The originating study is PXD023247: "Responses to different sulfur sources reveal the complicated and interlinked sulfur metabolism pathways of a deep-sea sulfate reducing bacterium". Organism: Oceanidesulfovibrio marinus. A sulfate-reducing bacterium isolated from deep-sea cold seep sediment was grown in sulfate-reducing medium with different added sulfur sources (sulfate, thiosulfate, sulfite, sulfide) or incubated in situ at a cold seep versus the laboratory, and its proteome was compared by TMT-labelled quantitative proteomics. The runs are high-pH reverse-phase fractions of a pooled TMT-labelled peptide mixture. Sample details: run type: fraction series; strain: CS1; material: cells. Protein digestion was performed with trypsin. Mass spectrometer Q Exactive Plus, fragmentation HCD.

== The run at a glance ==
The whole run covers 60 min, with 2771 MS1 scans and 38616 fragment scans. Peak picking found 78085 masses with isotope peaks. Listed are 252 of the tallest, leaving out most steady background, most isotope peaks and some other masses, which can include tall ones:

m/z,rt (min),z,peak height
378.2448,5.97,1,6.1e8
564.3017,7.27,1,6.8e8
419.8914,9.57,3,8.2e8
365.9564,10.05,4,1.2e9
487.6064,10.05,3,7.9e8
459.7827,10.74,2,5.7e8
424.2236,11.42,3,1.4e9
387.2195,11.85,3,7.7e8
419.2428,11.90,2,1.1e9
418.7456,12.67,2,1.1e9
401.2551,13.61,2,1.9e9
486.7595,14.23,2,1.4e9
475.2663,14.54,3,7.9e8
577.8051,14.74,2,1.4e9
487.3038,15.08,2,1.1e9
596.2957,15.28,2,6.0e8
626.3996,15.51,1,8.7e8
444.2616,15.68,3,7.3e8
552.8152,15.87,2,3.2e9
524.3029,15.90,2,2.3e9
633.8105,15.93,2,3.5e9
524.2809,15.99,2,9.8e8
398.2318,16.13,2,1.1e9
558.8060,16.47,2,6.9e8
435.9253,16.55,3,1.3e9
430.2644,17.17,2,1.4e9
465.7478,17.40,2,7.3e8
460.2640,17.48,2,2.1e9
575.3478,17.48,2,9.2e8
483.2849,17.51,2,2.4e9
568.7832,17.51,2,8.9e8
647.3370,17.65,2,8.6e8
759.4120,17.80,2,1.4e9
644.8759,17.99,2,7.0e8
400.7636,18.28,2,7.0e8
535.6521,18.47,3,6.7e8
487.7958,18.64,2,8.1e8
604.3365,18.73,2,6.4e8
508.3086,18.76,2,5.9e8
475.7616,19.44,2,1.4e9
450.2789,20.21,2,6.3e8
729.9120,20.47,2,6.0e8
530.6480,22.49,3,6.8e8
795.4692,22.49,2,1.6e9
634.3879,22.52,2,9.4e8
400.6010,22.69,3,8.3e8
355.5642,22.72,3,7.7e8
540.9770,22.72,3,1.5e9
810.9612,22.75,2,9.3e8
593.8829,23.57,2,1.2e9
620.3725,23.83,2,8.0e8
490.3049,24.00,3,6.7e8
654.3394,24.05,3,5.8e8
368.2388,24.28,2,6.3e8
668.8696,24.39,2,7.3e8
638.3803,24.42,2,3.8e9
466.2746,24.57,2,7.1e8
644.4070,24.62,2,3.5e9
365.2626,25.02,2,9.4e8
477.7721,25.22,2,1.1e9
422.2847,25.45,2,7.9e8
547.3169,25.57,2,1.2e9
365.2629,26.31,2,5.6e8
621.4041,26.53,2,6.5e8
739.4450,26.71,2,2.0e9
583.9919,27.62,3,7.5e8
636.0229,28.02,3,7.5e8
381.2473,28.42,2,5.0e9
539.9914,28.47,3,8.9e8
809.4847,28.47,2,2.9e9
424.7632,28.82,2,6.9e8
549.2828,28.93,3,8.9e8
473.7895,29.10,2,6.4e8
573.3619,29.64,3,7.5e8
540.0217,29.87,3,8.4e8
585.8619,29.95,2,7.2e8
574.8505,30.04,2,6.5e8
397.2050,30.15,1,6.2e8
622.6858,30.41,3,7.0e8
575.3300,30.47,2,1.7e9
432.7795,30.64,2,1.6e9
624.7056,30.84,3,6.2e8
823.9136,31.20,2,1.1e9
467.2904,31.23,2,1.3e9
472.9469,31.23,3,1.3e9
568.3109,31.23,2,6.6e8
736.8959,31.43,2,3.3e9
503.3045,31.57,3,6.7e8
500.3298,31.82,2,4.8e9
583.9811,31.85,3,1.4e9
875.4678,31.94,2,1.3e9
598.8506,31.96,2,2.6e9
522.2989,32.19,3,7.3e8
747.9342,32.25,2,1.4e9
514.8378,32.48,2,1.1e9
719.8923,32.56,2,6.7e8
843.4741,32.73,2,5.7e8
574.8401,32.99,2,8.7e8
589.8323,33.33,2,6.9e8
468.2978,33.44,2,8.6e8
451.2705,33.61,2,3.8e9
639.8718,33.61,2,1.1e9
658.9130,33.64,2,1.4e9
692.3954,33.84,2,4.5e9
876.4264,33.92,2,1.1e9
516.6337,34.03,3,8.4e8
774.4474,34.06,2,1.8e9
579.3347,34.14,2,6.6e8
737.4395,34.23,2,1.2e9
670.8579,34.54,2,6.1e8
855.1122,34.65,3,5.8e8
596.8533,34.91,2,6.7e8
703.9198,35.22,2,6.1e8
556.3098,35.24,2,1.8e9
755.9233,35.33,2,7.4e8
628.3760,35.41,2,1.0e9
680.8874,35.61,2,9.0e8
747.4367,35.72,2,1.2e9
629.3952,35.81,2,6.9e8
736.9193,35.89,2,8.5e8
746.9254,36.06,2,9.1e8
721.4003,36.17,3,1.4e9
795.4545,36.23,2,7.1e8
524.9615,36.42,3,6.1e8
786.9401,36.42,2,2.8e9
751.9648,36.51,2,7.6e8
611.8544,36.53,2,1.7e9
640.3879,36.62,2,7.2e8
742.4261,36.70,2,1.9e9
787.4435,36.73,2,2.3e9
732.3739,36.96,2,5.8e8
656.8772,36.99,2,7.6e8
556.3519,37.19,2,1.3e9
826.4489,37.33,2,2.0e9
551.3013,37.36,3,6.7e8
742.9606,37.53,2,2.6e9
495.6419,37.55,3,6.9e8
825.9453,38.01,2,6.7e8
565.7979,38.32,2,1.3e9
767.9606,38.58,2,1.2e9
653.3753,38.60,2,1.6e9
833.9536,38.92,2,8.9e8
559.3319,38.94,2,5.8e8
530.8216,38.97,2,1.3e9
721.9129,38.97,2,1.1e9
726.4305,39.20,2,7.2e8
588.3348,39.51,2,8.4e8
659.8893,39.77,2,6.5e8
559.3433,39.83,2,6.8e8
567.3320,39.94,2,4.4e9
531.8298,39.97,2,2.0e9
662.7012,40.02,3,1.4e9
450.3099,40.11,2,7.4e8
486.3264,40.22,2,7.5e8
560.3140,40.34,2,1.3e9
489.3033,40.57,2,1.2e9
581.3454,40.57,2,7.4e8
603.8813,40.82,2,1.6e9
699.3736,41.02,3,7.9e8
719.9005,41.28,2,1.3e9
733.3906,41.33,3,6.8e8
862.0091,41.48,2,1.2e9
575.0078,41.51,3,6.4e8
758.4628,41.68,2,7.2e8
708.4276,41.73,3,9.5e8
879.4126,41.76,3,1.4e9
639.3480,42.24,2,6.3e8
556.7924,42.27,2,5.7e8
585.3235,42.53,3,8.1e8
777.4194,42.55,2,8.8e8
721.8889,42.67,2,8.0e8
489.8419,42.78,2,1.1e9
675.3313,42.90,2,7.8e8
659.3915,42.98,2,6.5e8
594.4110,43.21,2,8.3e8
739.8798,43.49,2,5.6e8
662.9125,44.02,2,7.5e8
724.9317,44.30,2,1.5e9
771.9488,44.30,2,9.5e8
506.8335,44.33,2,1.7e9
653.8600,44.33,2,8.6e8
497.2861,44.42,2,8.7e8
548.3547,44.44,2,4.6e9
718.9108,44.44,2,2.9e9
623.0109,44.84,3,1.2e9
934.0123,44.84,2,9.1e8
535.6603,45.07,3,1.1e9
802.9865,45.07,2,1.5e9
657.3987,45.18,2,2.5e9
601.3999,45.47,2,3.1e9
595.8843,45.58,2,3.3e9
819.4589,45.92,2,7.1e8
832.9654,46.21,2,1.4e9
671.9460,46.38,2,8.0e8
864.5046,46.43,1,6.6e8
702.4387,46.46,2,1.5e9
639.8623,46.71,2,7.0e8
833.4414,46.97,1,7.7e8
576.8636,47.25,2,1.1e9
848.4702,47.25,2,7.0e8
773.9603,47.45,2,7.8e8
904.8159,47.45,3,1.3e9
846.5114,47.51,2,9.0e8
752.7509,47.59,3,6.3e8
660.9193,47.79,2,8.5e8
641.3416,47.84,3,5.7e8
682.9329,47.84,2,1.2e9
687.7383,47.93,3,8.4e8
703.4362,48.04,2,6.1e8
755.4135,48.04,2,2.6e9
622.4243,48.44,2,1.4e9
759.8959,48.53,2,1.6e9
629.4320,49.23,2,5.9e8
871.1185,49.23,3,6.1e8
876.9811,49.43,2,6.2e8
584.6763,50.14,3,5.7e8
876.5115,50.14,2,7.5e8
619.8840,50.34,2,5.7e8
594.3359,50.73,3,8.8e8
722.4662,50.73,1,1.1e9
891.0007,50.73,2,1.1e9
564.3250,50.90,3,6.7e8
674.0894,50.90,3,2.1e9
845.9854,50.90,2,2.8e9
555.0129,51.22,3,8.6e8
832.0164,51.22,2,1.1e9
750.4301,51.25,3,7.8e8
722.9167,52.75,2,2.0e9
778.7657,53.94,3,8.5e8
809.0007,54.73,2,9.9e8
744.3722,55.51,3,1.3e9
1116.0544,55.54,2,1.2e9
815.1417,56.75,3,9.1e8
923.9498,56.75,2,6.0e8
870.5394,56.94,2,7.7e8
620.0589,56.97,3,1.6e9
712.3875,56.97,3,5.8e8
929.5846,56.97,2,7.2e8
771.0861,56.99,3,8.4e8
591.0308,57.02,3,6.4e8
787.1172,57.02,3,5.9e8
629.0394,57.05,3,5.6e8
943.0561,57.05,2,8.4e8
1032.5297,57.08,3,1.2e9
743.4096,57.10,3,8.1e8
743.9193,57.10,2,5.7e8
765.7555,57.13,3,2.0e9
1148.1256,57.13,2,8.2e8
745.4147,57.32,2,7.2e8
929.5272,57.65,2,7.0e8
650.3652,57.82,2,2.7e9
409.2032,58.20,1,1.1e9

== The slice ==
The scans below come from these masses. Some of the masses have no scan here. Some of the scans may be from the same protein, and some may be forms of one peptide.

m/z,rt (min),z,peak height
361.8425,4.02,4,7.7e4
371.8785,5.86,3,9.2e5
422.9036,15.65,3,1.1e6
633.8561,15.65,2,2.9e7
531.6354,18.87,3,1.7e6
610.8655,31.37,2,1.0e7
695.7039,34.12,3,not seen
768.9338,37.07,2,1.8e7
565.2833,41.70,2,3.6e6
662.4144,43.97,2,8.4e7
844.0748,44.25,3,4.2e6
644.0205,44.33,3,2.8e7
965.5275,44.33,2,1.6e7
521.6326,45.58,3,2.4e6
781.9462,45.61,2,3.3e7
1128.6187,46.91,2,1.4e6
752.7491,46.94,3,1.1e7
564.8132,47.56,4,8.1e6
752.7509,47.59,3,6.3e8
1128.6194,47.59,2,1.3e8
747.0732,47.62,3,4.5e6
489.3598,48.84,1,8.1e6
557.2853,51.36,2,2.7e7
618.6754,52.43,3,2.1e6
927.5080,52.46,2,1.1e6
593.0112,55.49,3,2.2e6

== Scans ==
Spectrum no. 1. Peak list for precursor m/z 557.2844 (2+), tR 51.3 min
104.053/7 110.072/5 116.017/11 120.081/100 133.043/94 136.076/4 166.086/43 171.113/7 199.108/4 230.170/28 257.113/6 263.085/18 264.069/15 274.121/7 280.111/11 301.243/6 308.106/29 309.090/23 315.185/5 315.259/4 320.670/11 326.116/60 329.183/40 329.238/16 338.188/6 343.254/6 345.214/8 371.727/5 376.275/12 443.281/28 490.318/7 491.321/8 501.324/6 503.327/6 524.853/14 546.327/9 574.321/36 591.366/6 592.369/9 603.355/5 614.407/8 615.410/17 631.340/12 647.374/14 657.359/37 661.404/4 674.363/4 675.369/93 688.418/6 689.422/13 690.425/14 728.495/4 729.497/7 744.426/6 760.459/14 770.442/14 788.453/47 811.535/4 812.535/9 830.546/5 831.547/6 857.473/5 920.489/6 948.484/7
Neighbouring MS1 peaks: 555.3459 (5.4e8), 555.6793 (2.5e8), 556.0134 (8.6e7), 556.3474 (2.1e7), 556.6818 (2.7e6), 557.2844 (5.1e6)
Proposed peptides:
* [+229.1629]-VNMTLC[+57.0215]F - confident
From: Transaldolase (E8L03_20695, A0ABX6NLS1)
Annotated peaks:
104.053  immonium M
120.081  immonium F
133.043  immonium C(cam)
166.086  y1
230.170  tag ion
274.121  internal-LC[+57.0215]
301.243  a1
308.106  y2-H2O
326.116  y2
329.238  b1
443.281  b2
546.327  a3
574.321  b3
647.374  a4
657.359  b4-H2O
675.369  b4
760.459  a5
770.442  b5-H2O
788.453  b5
920.489  a6
948.484  b6

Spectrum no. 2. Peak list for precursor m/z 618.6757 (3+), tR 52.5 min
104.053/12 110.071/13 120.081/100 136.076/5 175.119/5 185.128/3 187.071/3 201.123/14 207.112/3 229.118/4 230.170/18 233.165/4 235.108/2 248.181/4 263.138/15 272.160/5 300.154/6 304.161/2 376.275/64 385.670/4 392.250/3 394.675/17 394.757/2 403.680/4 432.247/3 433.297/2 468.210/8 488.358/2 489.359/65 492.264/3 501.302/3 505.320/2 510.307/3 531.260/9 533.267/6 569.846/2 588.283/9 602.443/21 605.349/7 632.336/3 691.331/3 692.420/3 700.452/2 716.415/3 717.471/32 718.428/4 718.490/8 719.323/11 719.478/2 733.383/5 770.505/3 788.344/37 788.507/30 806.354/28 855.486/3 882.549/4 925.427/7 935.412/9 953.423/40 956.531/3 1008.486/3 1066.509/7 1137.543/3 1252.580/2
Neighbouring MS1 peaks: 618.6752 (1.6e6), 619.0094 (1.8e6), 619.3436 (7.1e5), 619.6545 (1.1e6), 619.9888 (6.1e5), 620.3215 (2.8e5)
Proposed peptides:
* [+229.1629]-GEDGMSFIAN[+0.9840]LLK[+229.1629] - confident
From: Transaldolase (E8L03_20695, A0ABX6NLS1)
Annotated peaks:
104.053  immonium M
120.081  immonium F
185.128  internal-IA
187.071  internal-AN[+0.9840]
201.123  internal-N[+0.9840]L-CO
207.112  internal-SF-CO
229.118  internal-N[+0.9840]L
230.170  tag ion
235.108  internal-SF
300.154  internal-IAN[+0.9840]
376.275  y1
394.757  y5^2
489.359  y2
531.260  b3
588.283  b4
602.443  y3
691.331  a5
717.471  y4
719.323  b5
788.344  b6-H2O
788.507  y5
806.354  b6
925.427  a7
935.412  b7-H2O
953.423  b7
1066.509  b8
1137.543  b9
1252.580  b10

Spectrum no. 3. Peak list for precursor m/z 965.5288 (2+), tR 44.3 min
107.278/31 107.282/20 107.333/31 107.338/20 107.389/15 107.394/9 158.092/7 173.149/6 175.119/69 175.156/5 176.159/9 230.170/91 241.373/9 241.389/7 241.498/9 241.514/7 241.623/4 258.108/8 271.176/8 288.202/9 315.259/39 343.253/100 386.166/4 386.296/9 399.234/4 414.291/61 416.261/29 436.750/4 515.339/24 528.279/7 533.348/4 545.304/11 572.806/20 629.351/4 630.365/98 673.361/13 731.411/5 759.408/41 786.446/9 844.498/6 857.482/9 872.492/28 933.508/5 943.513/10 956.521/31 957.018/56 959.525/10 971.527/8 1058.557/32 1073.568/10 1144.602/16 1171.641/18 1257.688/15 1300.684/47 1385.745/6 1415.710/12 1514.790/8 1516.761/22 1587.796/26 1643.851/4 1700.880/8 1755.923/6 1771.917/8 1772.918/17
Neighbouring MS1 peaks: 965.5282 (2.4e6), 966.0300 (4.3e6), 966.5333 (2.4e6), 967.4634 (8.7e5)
Proposed peptides:
* [+229.1629]-LATDEISNALQEQIR - confident
From: RNA polymerase sigma factor (DQK91_07275, A0A6P1ZM13)
Annotated peaks:
158.092  y1-NH3
175.119  y1
230.170  tag ion
258.108  internal-QE
271.176  y2-NH3
288.202  y2
315.259  a1
343.253  b1
386.166  internal-QEQ
386.296  a2
399.234  y3-NH3
414.291  b2
416.261  y3
515.339  b3
528.279  y4-NH3
545.304  y4
630.365  b4
673.361  y5
731.411  a5
759.408  b5
786.446  y6
844.498  a6
857.482  y7
872.492  b6
956.521  precursor-H2O^2
957.018  precursor-NH3^2
959.525  b7
971.527  y8
1058.557  y9
1073.568  b8
1144.602  b9
1171.641  y10
1257.688  b10
1300.684  y11
1385.745  b11
1415.710  y12
1514.790  b12
1516.761  y13
1587.796  y14
1755.923  b14

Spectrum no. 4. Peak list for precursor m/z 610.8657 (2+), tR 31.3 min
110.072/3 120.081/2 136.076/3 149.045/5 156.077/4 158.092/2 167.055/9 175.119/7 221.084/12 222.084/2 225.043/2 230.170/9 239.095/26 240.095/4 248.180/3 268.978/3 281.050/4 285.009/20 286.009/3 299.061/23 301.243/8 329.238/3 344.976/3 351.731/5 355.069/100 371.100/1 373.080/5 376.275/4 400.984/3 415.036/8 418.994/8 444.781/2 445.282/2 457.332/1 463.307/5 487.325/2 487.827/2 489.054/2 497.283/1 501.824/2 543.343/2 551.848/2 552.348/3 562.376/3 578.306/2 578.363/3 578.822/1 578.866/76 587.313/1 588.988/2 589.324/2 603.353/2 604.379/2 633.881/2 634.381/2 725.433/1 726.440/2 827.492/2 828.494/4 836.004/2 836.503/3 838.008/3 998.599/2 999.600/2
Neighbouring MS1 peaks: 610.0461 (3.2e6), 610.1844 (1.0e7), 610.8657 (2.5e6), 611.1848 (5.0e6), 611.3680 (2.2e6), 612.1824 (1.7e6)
Proposed peptides: no confident match

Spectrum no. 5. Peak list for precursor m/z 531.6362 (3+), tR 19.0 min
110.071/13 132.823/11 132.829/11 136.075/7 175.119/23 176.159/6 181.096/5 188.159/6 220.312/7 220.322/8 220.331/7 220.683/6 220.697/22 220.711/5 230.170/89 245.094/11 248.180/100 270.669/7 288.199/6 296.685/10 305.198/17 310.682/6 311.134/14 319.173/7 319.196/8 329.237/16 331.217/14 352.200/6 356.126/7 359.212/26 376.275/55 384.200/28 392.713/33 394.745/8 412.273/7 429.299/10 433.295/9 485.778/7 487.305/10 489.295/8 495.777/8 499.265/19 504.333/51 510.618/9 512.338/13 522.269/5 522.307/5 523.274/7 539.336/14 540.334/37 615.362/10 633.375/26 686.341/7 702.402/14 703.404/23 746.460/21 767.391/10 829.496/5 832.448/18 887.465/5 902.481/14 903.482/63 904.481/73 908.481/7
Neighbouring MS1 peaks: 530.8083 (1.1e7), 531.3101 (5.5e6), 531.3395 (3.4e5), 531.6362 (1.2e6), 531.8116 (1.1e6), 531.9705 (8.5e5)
Proposed peptides: no reliable match

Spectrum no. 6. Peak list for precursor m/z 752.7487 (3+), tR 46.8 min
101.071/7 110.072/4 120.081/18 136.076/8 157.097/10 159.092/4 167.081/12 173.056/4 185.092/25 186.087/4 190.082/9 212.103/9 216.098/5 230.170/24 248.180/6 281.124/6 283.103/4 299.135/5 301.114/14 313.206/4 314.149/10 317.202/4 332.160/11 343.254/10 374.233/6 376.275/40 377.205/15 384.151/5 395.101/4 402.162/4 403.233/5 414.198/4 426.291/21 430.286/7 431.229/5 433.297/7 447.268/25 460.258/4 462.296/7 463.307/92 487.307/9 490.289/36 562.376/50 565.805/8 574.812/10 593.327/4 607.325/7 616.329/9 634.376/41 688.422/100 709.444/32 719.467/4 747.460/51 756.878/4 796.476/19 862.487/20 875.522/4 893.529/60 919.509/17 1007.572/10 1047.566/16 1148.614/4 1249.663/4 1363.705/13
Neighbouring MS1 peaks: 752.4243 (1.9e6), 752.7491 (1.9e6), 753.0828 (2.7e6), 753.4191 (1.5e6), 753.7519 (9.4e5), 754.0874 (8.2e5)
Proposed peptides:
* [+229.1629]-SLGFLDGQTTNPSFVSK[+229.1629] - confident
From: Transaldolase (E8L03_20695, A0ABX6NLS1)
Annotated peaks:
101.071  immonium Q
120.081  immonium F
157.097  internal-PS-CO
167.081  internal-PS-H2O
173.056  internal-DG
185.092  internal-PS
186.087  internal-GQ
212.103  internal-NP
216.098  internal-TN
230.170  tag ion
281.124  internal-NPS-H2O
299.135  internal-NPS
301.114  internal-DGQ
314.149  internal-PSF-H2O
317.202  b1
332.160  internal-PSF
376.275  y1
402.162  internal-DGQT
414.198  internal-LDGQ
430.286  b2
431.229  internal-PSFV
447.268  y6^2
463.307  y2
487.307  b3
562.376  y3
634.376  b4
709.444  y4
719.467  a5
747.460  b5
796.476  y5
862.487  b6
875.522  y6-H2O
893.529  y6
919.509  b7
1007.572  y7
1047.566  b8
1148.614  b9
1249.663  b10
1363.705  b11

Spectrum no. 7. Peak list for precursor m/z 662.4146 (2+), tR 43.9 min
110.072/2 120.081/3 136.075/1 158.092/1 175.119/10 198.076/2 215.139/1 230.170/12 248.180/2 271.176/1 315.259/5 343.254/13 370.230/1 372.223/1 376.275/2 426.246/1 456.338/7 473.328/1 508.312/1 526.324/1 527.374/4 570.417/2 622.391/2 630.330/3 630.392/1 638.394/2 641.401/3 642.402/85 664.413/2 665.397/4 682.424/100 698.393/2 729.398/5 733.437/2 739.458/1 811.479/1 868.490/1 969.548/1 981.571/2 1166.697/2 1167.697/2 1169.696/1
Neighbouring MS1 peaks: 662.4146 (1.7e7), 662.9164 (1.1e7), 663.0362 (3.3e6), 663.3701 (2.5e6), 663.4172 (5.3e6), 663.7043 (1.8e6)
Proposed peptides:
* [+229.1629]-LLADPPVTLR - confident
From: RNA polymerase sigma factor (DQK91_07275, A0A6P1ZM13)
Annotated peaks:
158.092  y1-NH3
175.119  y1
215.139  internal-TL
230.170  tag ion
271.176  y2-NH3
315.259  a1
343.254  b1
372.223  y3-NH3
456.338  b2
508.312  internal-PPVTL
527.374  b3
642.402  b4
664.413  y6-H2O
665.397  y6-NH3
682.424  y6
739.458  b5
868.490  y8
981.571  y9

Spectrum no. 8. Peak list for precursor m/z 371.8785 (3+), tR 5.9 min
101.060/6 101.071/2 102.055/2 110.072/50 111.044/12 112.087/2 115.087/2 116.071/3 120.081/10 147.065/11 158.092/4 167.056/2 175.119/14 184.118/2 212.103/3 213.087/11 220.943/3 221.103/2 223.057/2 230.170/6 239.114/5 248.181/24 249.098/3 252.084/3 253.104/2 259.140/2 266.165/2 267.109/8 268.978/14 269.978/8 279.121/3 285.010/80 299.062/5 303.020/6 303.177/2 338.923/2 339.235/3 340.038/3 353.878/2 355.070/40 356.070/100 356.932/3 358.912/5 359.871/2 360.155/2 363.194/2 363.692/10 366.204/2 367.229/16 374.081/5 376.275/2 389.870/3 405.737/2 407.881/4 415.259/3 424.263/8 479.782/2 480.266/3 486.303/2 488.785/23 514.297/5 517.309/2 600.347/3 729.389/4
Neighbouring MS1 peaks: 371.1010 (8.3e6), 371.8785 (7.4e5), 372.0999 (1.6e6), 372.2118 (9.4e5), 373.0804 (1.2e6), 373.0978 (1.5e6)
Proposed peptides:
* [+229.1629]-HETQLTR - probable
From: Flavin prenyltransferase UbiX (ubiX, A0ABX6NK58)
Annotated peaks:
101.071  immonium Q
102.055  immonium E
110.072  immonium H
112.087  immonium R-NH3
158.092  y1-NH3
175.119  y1
184.118  b1^2
230.170  tag ion
259.140  y2-NH3
339.235  a1
363.194  b4^2
366.204  precursor-NH3^3
367.229  b1
517.309  y4
600.347  y5-H2O
729.389  y6-H2O

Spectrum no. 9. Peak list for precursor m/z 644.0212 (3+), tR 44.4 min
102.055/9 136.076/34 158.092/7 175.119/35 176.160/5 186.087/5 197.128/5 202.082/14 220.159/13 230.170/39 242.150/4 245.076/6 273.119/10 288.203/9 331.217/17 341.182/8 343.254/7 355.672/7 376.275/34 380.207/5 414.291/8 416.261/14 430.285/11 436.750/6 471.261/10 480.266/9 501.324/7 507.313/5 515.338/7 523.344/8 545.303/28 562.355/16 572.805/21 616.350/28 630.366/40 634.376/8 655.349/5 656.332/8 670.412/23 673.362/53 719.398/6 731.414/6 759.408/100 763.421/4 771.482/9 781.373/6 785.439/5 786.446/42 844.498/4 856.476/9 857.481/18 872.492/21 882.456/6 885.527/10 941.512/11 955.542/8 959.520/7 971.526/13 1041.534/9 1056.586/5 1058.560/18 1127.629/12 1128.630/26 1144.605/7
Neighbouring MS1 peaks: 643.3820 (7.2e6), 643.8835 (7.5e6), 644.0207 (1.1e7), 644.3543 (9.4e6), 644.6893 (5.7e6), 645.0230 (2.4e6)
The same neutral mass as scan 3, in a different charge state and at about the same time. The peaks in common include scan 3's y2, y3, y4, y5, y6, y7, y8 and y9.
Proposed peptides:
* [+229.1629]-LATDEISNALQEQIR - confident
From: RNA polymerase sigma factor (DQK91_07275, A0A6P1ZM13)
Annotated peaks:
102.055  immonium E
158.092  y1-NH3
175.119  y1
186.087  internal-NA
202.082  internal-SN
230.170  tag ion
242.150  internal-LQ
245.076  internal-DE
273.119  internal-SNA
288.203  y2
343.254  b1
414.291  b2
416.261  y3
515.338  b3
545.303  y4
630.366  b4
655.349  y5-H2O
656.332  y5-NH3
673.362  y5
731.414  a5
759.408  b5
786.446  y6
844.498  a6
857.481  y7
872.492  b6
941.512  b7-H2O
959.520  b7
971.526  y8
1041.534  y9-NH3
1058.560  y9
1144.605  b9

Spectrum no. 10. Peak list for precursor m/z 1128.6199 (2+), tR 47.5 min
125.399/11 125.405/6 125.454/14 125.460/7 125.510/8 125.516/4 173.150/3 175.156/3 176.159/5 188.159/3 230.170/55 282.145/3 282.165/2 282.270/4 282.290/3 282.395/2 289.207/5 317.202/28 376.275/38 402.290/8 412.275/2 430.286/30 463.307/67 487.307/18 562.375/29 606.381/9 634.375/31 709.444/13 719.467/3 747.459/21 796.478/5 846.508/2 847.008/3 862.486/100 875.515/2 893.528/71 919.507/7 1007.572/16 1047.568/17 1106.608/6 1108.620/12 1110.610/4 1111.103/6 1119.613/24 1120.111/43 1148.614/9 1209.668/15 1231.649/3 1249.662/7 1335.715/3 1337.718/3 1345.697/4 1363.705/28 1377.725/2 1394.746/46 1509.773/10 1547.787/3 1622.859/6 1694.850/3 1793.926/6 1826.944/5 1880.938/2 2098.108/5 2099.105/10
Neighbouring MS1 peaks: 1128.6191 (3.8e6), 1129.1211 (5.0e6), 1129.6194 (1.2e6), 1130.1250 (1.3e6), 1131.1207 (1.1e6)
The same neutral mass as scan 6, in a different charge state. Recurring here: scan 6's b11, y1, y2, y3, y4, y5, y6 and y7.
Proposed peptides:
* [+229.1629]-SLGFLDGQTTNPSFVSK[+229.1629] - confident
From: Transaldolase (E8L03_20695, A0ABX6NLS1)
Annotated peaks:
230.170  tag ion
289.207  a1
317.202  b1
376.275  y1
402.290  a2
412.275  b2-H2O
430.286  b2
463.307  y2
487.307  b3
562.375  y3
606.381  a4
634.375  b4
709.444  y4
719.467  a5
747.459  b5
796.478  y5
862.486  b6
875.515  y6-H2O
893.528  y6
919.507  b7
1007.572  y7
1047.568  b8
1108.620  y8
1119.613  precursor-H2O^2
1120.111  precursor-NH3^2
1148.614  b9
1209.668  y9
1231.649  b10-H2O
1249.662  b10
1335.715  a11
1337.718  y10
1345.697  b11-H2O
1363.705  b11
1377.725  y11-NH3
1394.746  y11
1509.773  y12
1547.787  b13
1622.859  y13
1694.850  b14
1793.926  b15
1826.944  y15

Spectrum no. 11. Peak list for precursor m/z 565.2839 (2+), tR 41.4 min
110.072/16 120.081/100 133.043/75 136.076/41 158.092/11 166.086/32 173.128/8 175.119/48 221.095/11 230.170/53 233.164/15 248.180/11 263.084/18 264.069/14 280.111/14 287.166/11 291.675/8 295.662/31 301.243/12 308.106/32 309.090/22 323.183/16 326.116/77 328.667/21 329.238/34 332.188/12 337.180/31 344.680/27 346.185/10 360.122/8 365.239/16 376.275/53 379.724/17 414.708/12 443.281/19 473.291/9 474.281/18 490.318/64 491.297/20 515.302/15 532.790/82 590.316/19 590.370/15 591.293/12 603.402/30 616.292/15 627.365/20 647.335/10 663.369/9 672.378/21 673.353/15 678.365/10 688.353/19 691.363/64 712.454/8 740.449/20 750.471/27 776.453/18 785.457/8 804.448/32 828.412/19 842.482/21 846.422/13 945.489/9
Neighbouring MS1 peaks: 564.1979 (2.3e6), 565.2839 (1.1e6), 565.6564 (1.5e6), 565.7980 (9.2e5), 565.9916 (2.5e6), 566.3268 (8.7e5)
Relative to scan 1, the neutral mass is about 16.00 Da heavier. The peaks in common include scan 1's b1, b2, y1 and y2. Moved by the same mass: that scan's b3 to 590.316, b4 to 691.363, b5 to 804.448.
Proposed peptides:
* [+229.1629]-VNM[+15.9949]TLC[+57.0215]F - confident
From: Transaldolase (E8L03_20695, A0ABX6NLS1)
Annotated peaks:
120.081  immonium F
133.043  immonium C(cam)
166.086  y1
230.170  tag ion
301.243  a1
308.106  y2-H2O
326.116  y2
329.238  b1
443.281  b2
590.316  b3
627.365  b4-CH4SO
663.369  a4
673.353  b4-H2O
691.363  b4
740.449  b5-CH4SO
776.453  a5
804.448  b5

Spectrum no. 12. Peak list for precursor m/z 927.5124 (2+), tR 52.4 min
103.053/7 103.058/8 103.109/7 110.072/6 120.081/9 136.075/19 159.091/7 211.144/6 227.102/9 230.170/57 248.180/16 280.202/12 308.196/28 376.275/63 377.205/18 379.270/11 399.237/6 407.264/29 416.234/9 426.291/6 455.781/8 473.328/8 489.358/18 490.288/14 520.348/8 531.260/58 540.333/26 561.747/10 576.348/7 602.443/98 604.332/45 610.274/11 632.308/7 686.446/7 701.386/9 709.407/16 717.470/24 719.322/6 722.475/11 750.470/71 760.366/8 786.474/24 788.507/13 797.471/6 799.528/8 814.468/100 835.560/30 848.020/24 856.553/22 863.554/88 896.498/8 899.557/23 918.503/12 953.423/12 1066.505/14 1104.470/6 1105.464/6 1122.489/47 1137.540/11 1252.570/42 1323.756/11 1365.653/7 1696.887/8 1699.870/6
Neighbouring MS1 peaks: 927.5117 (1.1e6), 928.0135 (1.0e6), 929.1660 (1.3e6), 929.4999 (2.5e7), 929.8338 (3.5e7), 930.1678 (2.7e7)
The same neutral mass as scan 2, at another charge and at about the same time. The peaks in common include scan 2's b8, b9, b10, y1, y2, y3, y4 and y5.
Proposed peptides:
* [+229.1629]-GEDGMSFIAN[+0.9840]LLK[+229.1629] - confident
From: Transaldolase (E8L03_20695, A0ABX6NLS1)
Annotated peaks:
120.081  immonium F
230.170  tag ion
376.275  y1
416.234  b2
489.358  y2
531.260  b3
602.443  y3
717.470  y4
719.322  b5
788.507  y5
918.503  precursor-H2O^2
953.423  b7
1066.505  b8
1137.540  b9
1252.570  b10
1323.756  y10
1365.653  b11

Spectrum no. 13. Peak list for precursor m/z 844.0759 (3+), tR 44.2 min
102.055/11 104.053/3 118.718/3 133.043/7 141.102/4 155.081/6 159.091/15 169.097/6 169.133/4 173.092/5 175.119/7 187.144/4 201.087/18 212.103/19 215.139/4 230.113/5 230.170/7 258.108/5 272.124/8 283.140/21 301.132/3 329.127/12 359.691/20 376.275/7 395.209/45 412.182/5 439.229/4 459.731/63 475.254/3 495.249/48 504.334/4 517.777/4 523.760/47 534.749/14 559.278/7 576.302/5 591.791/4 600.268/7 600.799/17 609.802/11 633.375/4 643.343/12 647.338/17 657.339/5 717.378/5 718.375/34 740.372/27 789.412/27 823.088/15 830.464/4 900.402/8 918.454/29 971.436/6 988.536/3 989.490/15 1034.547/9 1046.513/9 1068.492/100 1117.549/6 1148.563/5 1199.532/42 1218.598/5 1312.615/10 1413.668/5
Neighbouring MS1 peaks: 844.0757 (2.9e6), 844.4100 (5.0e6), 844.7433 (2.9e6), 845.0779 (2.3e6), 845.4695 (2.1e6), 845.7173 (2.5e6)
Proposed peptides:
* [+229.1629]-NMTAAAEAGATIMPAC[+57.0215]PGFYTR - confident
From: Flavin prenyltransferase UbiX (ubiX, A0ABX6NK58)
Annotated peaks:
102.055  immonium E
104.053  immonium M
133.043  immonium C(cam)
141.102  internal-PA-CO
155.081  internal-PG
169.097  internal-PA
173.092  internal-TA
175.119  y1
187.144  internal-TI-CO
201.087  internal-AE
212.103  internal-GAT-H2O
215.139  internal-TI
230.113  internal-GAT
230.170  tag ion
258.108  internal-EAG
272.124  internal-AAE
329.127  internal-PAC[+57.0215]
439.229  y3
475.254  b2
534.749  y9^2
559.278  b3-NH3
576.302  b3
600.268  y10^2
647.338  b4
718.375  b5
740.372  y6
789.412  b6
900.402  y7
918.454  b7
971.436  y8
989.490  b8
1046.513  b9
1068.492  y9
1117.549  b10
1199.532  y10
1218.598  b11
1312.615  y11
1413.668  y12

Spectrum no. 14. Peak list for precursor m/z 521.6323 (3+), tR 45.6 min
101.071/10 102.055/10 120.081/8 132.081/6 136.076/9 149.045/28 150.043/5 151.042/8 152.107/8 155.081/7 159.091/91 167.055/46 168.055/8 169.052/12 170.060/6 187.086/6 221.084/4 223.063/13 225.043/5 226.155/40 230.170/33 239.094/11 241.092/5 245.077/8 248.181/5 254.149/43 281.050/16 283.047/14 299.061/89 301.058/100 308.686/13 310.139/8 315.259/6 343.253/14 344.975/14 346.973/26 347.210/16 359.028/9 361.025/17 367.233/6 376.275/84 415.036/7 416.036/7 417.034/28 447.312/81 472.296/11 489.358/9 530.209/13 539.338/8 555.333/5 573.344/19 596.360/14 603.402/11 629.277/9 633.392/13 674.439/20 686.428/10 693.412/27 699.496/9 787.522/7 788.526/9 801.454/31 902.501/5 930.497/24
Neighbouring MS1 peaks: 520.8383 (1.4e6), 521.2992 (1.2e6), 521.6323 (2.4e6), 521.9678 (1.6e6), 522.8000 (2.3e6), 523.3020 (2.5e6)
Proposed peptides:
* [+229.1629]-LETLDEWAK[+229.1629] - confident
From: Transaldolase (E8L03_20695, A0ABX6NLS1)
Annotated peaks:
102.055  immonium E
159.091  immonium W
230.170  tag ion
308.686  y3-NH3^2
315.259  a1
343.253  b1
376.275  y1
447.312  y2
472.296  b2
555.333  b3-H2O
573.344  b3
633.392  y3
686.428  b4
801.454  b5
902.501  a6
930.497  b6

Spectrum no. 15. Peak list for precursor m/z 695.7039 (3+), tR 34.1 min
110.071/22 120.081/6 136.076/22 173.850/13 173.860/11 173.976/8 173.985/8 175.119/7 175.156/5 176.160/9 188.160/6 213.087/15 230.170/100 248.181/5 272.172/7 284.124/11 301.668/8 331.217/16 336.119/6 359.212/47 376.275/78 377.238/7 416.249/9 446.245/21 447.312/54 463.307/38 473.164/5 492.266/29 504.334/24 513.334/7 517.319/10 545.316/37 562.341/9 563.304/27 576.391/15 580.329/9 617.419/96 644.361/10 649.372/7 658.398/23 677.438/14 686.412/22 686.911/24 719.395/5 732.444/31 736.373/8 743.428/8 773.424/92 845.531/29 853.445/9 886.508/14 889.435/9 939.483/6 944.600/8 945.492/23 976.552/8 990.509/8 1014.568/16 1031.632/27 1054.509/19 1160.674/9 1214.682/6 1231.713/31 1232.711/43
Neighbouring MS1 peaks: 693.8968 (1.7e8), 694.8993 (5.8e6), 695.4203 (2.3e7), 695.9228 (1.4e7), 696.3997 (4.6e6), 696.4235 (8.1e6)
Proposed peptides:
* [+229.1629]-LQTM[+15.9949]GYDPDAATLSK[+229.1629] - confident
From: RNA polymerase sigma factor (DQK91_07275, A0A6P1ZM13)
Annotated peaks:
136.076  immonium Y
230.170  tag ion
376.275  y1
463.307  y2
576.391  y3
677.438  y4
719.395  b4
939.483  b6
990.509  b7-CH4SO
1014.568  y8-NH3
1054.509  b7
Apparently also in the isolation window: [+229.1629]-ESVIDLQK[+229.1629], charge 2, m/z 695.42; its peaks: b2 446.245, y2 504.334, b3 545.316, y3 617.419, b4 658.398, y4 732.444, b5 773.424, y5 845.531, b6 886.508, y6 944.600, y7 1031.632

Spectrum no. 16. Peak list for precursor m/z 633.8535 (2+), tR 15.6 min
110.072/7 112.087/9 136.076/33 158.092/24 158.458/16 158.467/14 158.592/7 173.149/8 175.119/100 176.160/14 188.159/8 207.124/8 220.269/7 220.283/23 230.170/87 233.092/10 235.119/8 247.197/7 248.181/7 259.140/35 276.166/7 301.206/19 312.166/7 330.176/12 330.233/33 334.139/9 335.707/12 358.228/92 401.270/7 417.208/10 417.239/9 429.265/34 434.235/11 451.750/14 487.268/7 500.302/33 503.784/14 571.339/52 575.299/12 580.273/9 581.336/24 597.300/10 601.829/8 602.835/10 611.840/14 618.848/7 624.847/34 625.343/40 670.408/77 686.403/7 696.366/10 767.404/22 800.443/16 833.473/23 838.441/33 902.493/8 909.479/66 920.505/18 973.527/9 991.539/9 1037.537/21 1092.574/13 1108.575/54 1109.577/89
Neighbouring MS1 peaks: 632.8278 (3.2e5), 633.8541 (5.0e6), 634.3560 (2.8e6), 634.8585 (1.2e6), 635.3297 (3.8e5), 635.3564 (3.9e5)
Proposed peptides:
* [+229.1629]-QAAAVYSATR - confident
From: Transaldolase (E8L03_20695, A0ABX6NLS1)
Annotated peaks:
112.087  immonium R-NH3
136.076  immonium Y
158.092  y1-NH3
175.119  y1
230.170  tag ion
259.140  y2-NH3
276.166  y2
330.176  y3-NH3
330.233  a1
358.228  b1
401.270  a2
417.208  y4-NH3
429.265  b2
434.235  y4
500.302  b3
571.339  b4
580.273  y5-NH3
597.300  y5
624.847  precursor-H2O^2
625.343  precursor-NH3^2
670.408  b5
696.366  y6
767.404  y7
833.473  b6
838.441  y8
902.493  b7-H2O
909.479  y9
920.505  b7
973.527  b8-H2O
991.539  b8

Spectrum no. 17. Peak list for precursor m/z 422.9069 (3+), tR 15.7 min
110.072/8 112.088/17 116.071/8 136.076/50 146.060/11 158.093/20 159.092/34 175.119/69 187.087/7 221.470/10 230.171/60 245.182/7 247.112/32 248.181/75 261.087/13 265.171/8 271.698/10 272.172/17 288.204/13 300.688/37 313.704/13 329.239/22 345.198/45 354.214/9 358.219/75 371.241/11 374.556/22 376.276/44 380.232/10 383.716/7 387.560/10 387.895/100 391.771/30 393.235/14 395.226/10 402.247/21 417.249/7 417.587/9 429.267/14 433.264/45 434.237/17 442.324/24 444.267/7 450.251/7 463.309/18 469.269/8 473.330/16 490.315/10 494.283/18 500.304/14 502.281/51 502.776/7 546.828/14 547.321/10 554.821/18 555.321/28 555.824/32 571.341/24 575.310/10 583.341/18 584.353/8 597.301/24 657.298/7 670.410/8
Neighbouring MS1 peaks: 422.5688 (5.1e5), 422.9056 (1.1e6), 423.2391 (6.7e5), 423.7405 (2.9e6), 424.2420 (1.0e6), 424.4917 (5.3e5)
The same neutral mass as scan 16, at another charge and at about the same time. Shared peaks include scan 16's b2, b3, b4, b5, y1, y4 and y5.
Proposed peptides:
* [+229.1629]-QAAAVYSATR - confident
From: Transaldolase (E8L03_20695, A0ABX6NLS1)
Annotated peaks:
112.088  immonium R-NH3
136.076  immonium Y
158.093  y1-NH3
175.119  y1
230.171  tag ion
429.267  b2
434.237  y4
500.304  b3
571.341  b4
597.301  y5
670.410  b5

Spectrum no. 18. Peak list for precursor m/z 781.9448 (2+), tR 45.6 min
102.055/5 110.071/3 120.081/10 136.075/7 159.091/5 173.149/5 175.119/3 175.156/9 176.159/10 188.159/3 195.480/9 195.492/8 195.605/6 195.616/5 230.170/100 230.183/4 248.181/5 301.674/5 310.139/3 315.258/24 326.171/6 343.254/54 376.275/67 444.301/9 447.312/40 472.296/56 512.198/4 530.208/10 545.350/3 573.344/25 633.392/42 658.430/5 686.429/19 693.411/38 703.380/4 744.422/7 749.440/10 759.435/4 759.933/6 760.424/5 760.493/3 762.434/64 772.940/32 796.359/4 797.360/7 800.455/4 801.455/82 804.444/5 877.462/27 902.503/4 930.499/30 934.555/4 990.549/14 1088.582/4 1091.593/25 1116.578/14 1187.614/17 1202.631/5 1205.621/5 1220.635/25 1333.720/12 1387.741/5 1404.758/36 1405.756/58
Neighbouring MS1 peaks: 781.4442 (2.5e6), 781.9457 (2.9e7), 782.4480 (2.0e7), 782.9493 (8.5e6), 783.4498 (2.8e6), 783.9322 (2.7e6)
Same neutral mass as scan 14, at another charge and at about the same time. The peaks in common include scan 14's b2, b3, b4, b5, b6, y1, y2 and y3.
Proposed peptides:
* [+229.1629]-LETLDEWAK[+229.1629] - confident
From: Transaldolase (E8L03_20695, A0ABX6NLS1)
Annotated peaks:
102.055  immonium E
159.091  immonium W
230.170  tag ion
315.258  a1
343.254  b1
376.275  y1
444.301  a2
447.312  y2
472.296  b2
545.350  a3
573.344  b3
633.392  y3
658.430  a4
686.429  b4
744.422  y4-H2O
762.434  y4
772.940  precursor-H2O^2
801.455  b5
877.462  y5
902.503  a6
930.499  b6
990.549  y6
1088.582  a7
1091.593  y7
1116.578  b7
1187.614  b8
1202.631  y8-H2O
1220.635  y8

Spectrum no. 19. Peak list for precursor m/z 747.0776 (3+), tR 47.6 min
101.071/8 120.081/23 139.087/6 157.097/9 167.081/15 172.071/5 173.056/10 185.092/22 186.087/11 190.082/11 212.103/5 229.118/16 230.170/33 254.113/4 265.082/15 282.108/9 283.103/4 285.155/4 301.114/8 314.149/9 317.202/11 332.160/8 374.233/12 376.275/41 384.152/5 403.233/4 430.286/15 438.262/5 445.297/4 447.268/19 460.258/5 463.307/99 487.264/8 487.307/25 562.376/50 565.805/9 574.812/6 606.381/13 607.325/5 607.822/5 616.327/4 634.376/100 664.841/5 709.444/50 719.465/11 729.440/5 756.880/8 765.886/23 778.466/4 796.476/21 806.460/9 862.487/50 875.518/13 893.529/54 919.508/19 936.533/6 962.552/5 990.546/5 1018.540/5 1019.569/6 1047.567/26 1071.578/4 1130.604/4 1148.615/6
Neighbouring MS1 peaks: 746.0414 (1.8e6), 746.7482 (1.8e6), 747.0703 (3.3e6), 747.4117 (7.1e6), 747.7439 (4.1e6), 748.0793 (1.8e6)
Proposed peptides:
* [+229.1629]-SLGFLDGQTTN[-17.0265]PSFVSK[+229.1629] - possible
From: Transaldolase (E8L03_20695, A0ABX6NLS1), if the peptide is right
Annotated peaks:
101.071  immonium Q
120.081  immonium F
157.097  internal-PS-CO
167.081  internal-PS-H2O
173.056  internal-DG
185.092  internal-PS
186.087  internal-GQ
229.118  internal-LD
230.170  tag ion
282.108  internal-N[-17.0265]PS
301.114  internal-DGQ
314.149  internal-PSF-H2O
317.202  b1
332.160  internal-PSF
376.275  y1
430.286  b2
438.262  y6-H2O^2
445.297  y2-H2O
447.268  y6^2
463.307  y2
487.264  y7-NH3^2
487.307  b3
562.376  y3
606.381  a4
634.376  b4
709.444  y4
778.466  y5-H2O
796.476  y5
862.487  b6
875.518  y6-H2O
893.529  y6
919.508  b7
990.546  y7
1019.569  a8
1047.567  b8
1130.604  b9-H2O
1148.615  b9

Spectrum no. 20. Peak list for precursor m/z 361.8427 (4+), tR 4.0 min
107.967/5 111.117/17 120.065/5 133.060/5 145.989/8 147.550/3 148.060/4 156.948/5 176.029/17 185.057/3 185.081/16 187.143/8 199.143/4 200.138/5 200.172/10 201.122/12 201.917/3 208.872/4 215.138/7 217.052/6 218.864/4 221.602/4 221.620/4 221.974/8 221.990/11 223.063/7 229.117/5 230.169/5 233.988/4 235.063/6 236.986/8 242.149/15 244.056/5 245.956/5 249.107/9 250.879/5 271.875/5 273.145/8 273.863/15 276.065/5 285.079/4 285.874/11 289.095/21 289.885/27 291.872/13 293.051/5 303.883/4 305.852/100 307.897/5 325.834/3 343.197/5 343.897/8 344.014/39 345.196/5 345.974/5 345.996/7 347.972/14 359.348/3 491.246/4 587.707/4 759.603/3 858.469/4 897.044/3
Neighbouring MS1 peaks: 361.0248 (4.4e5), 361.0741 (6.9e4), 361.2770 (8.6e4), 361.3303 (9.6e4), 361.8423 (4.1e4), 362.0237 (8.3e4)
Proposed peptides: unidentified

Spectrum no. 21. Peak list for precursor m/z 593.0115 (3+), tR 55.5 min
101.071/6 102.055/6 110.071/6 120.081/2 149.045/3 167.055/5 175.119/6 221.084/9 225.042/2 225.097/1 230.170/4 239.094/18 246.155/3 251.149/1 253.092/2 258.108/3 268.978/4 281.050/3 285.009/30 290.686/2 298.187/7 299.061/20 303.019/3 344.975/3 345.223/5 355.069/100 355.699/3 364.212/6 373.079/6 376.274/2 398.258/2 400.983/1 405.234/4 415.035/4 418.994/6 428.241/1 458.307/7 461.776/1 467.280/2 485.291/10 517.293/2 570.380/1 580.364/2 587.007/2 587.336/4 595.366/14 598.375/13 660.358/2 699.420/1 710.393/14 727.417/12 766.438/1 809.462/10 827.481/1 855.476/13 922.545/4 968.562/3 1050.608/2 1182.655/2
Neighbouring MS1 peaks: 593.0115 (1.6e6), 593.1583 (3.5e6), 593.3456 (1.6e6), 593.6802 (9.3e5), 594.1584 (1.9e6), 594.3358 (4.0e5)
Proposed peptides:
* [+229.1629]-PASIEQLVDHLVAR - confident
From: Flavin prenyltransferase UbiX (ubiX, A0ABX6NK58)
Annotated peaks:
101.071  immonium Q
102.055  immonium E
110.071  immonium H
175.119  y1
230.170  tag ion
246.155  y2
298.187  y5^2
345.223  y3
355.699  y6^2
398.258  b2
405.234  y7^2
458.307  y4
461.776  y8^2
467.280  b3-H2O
485.291  b3
517.293  y9-NH3^2
570.380  a4
580.364  b4-H2O
587.007  precursor-H2O^3
587.336  precursor-NH3^3
595.366  y5
598.375  b4
660.358  b10^2
699.420  a5
710.393  y6
727.417  b5
766.438  b12^2
809.462  y7
827.481  a6
855.476  b6
922.545  y8
968.562  b7
1050.608  y9
1182.655  b9

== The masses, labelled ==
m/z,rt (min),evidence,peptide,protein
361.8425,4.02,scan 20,unknown,-
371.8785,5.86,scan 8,[+229.1629]-HETQLTR,ubiX
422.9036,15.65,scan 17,[+229.1629]-QAAAVYSATR,Transaldolase (A0ABX6NLS1)
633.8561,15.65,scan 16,[+229.1629]-QAAAVYSATR,Transaldolase (A0ABX6NLS1)
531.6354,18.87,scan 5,unknown,-
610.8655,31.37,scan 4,unknown,-
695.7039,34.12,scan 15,[+229.1629]-LQTM[+15.9949]GYDPDAATLSK[+229.1629],RNA polymerase sigma factor (A0A6P1ZM13)
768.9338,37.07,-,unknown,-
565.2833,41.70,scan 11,[+229.1629]-VNM[+15.9949]TLC[+57.0215]F,Transaldolase (A0ABX6NLS1)
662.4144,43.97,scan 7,[+229.1629]-LLADPPVTLR,RNA polymerase sigma factor (A0A6P1ZM13)
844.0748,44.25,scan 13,[+229.1629]-NMTAAAEAGATIMPAC[+57.0215]PGFYTR,ubiX
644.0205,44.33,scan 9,[+229.1629]-LATDEISNALQEQIR,RNA polymerase sigma factor (A0A6P1ZM13)
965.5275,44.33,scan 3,[+229.1629]-LATDEISNALQEQIR,RNA polymerase sigma factor (A0A6P1ZM13)
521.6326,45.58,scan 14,[+229.1629]-LETLDEWAK[+229.1629],Transaldolase (A0ABX6NLS1)
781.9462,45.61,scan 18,[+229.1629]-LETLDEWAK[+229.1629],Transaldolase (A0ABX6NLS1)
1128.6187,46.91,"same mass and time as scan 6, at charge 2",[+229.1629]-SLGFLDGQTTNPSFVSK[+229.1629],Transaldolase (A0ABX6NLS1)
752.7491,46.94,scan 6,[+229.1629]-SLGFLDGQTTNPSFVSK[+229.1629],Transaldolase (A0ABX6NLS1)
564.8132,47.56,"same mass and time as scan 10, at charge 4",[+229.1629]-SLGFLDGQTTNPSFVSK[+229.1629],Transaldolase (A0ABX6NLS1)
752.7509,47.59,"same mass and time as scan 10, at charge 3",[+229.1629]-SLGFLDGQTTNPSFVSK[+229.1629],Transaldolase (A0ABX6NLS1)
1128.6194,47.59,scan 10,[+229.1629]-SLGFLDGQTTNPSFVSK[+229.1629],Transaldolase (A0ABX6NLS1)
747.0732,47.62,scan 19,[+229.1629]-SLGFLDGQTTN[-17.0265]PSFVSK[+229.1629] (only a guess),"Transaldolase (A0ABX6NLS1), if the peptide is right"
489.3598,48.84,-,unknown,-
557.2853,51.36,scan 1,[+229.1629]-VNMTLC[+57.0215]F,Transaldolase (A0ABX6NLS1)
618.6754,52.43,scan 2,[+229.1629]-GEDGMSFIAN[+0.9840]LLK[+229.1629],Transaldolase (A0ABX6NLS1)
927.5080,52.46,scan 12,[+229.1629]-GEDGMSFIAN[+0.9840]LLK[+229.1629],Transaldolase (A0ABX6NLS1)
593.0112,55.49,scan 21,[+229.1629]-PASIEQLVDHLVAR,ubiX

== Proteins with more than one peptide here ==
- Scans 1, 2, 6, 10, 11, 12, 14, 16, 17 and 18: 5 peptides of Transaldolase (E8L03_20695, A0ABX6NLS1). These scans cover residues 26-42, 134-140, 144-153, 173-185 and 222-230 of its 288 residues. Scan 19 may belong here too.
- Scans 3, 7, 9 and 15: 3 peptides of RNA polymerase sigma factor (DQK91_07275, A0A6P1ZM13). These scans cover residues 222-236, 286-300 and 318-327 of its 371 residues.
- Scans 8, 13 and 21: 3 peptides of Flavin prenyltransferase UbiX (ubiX, A0ABX6NK58). These scans cover residues 49-55 and 140-175 of its 192 residues.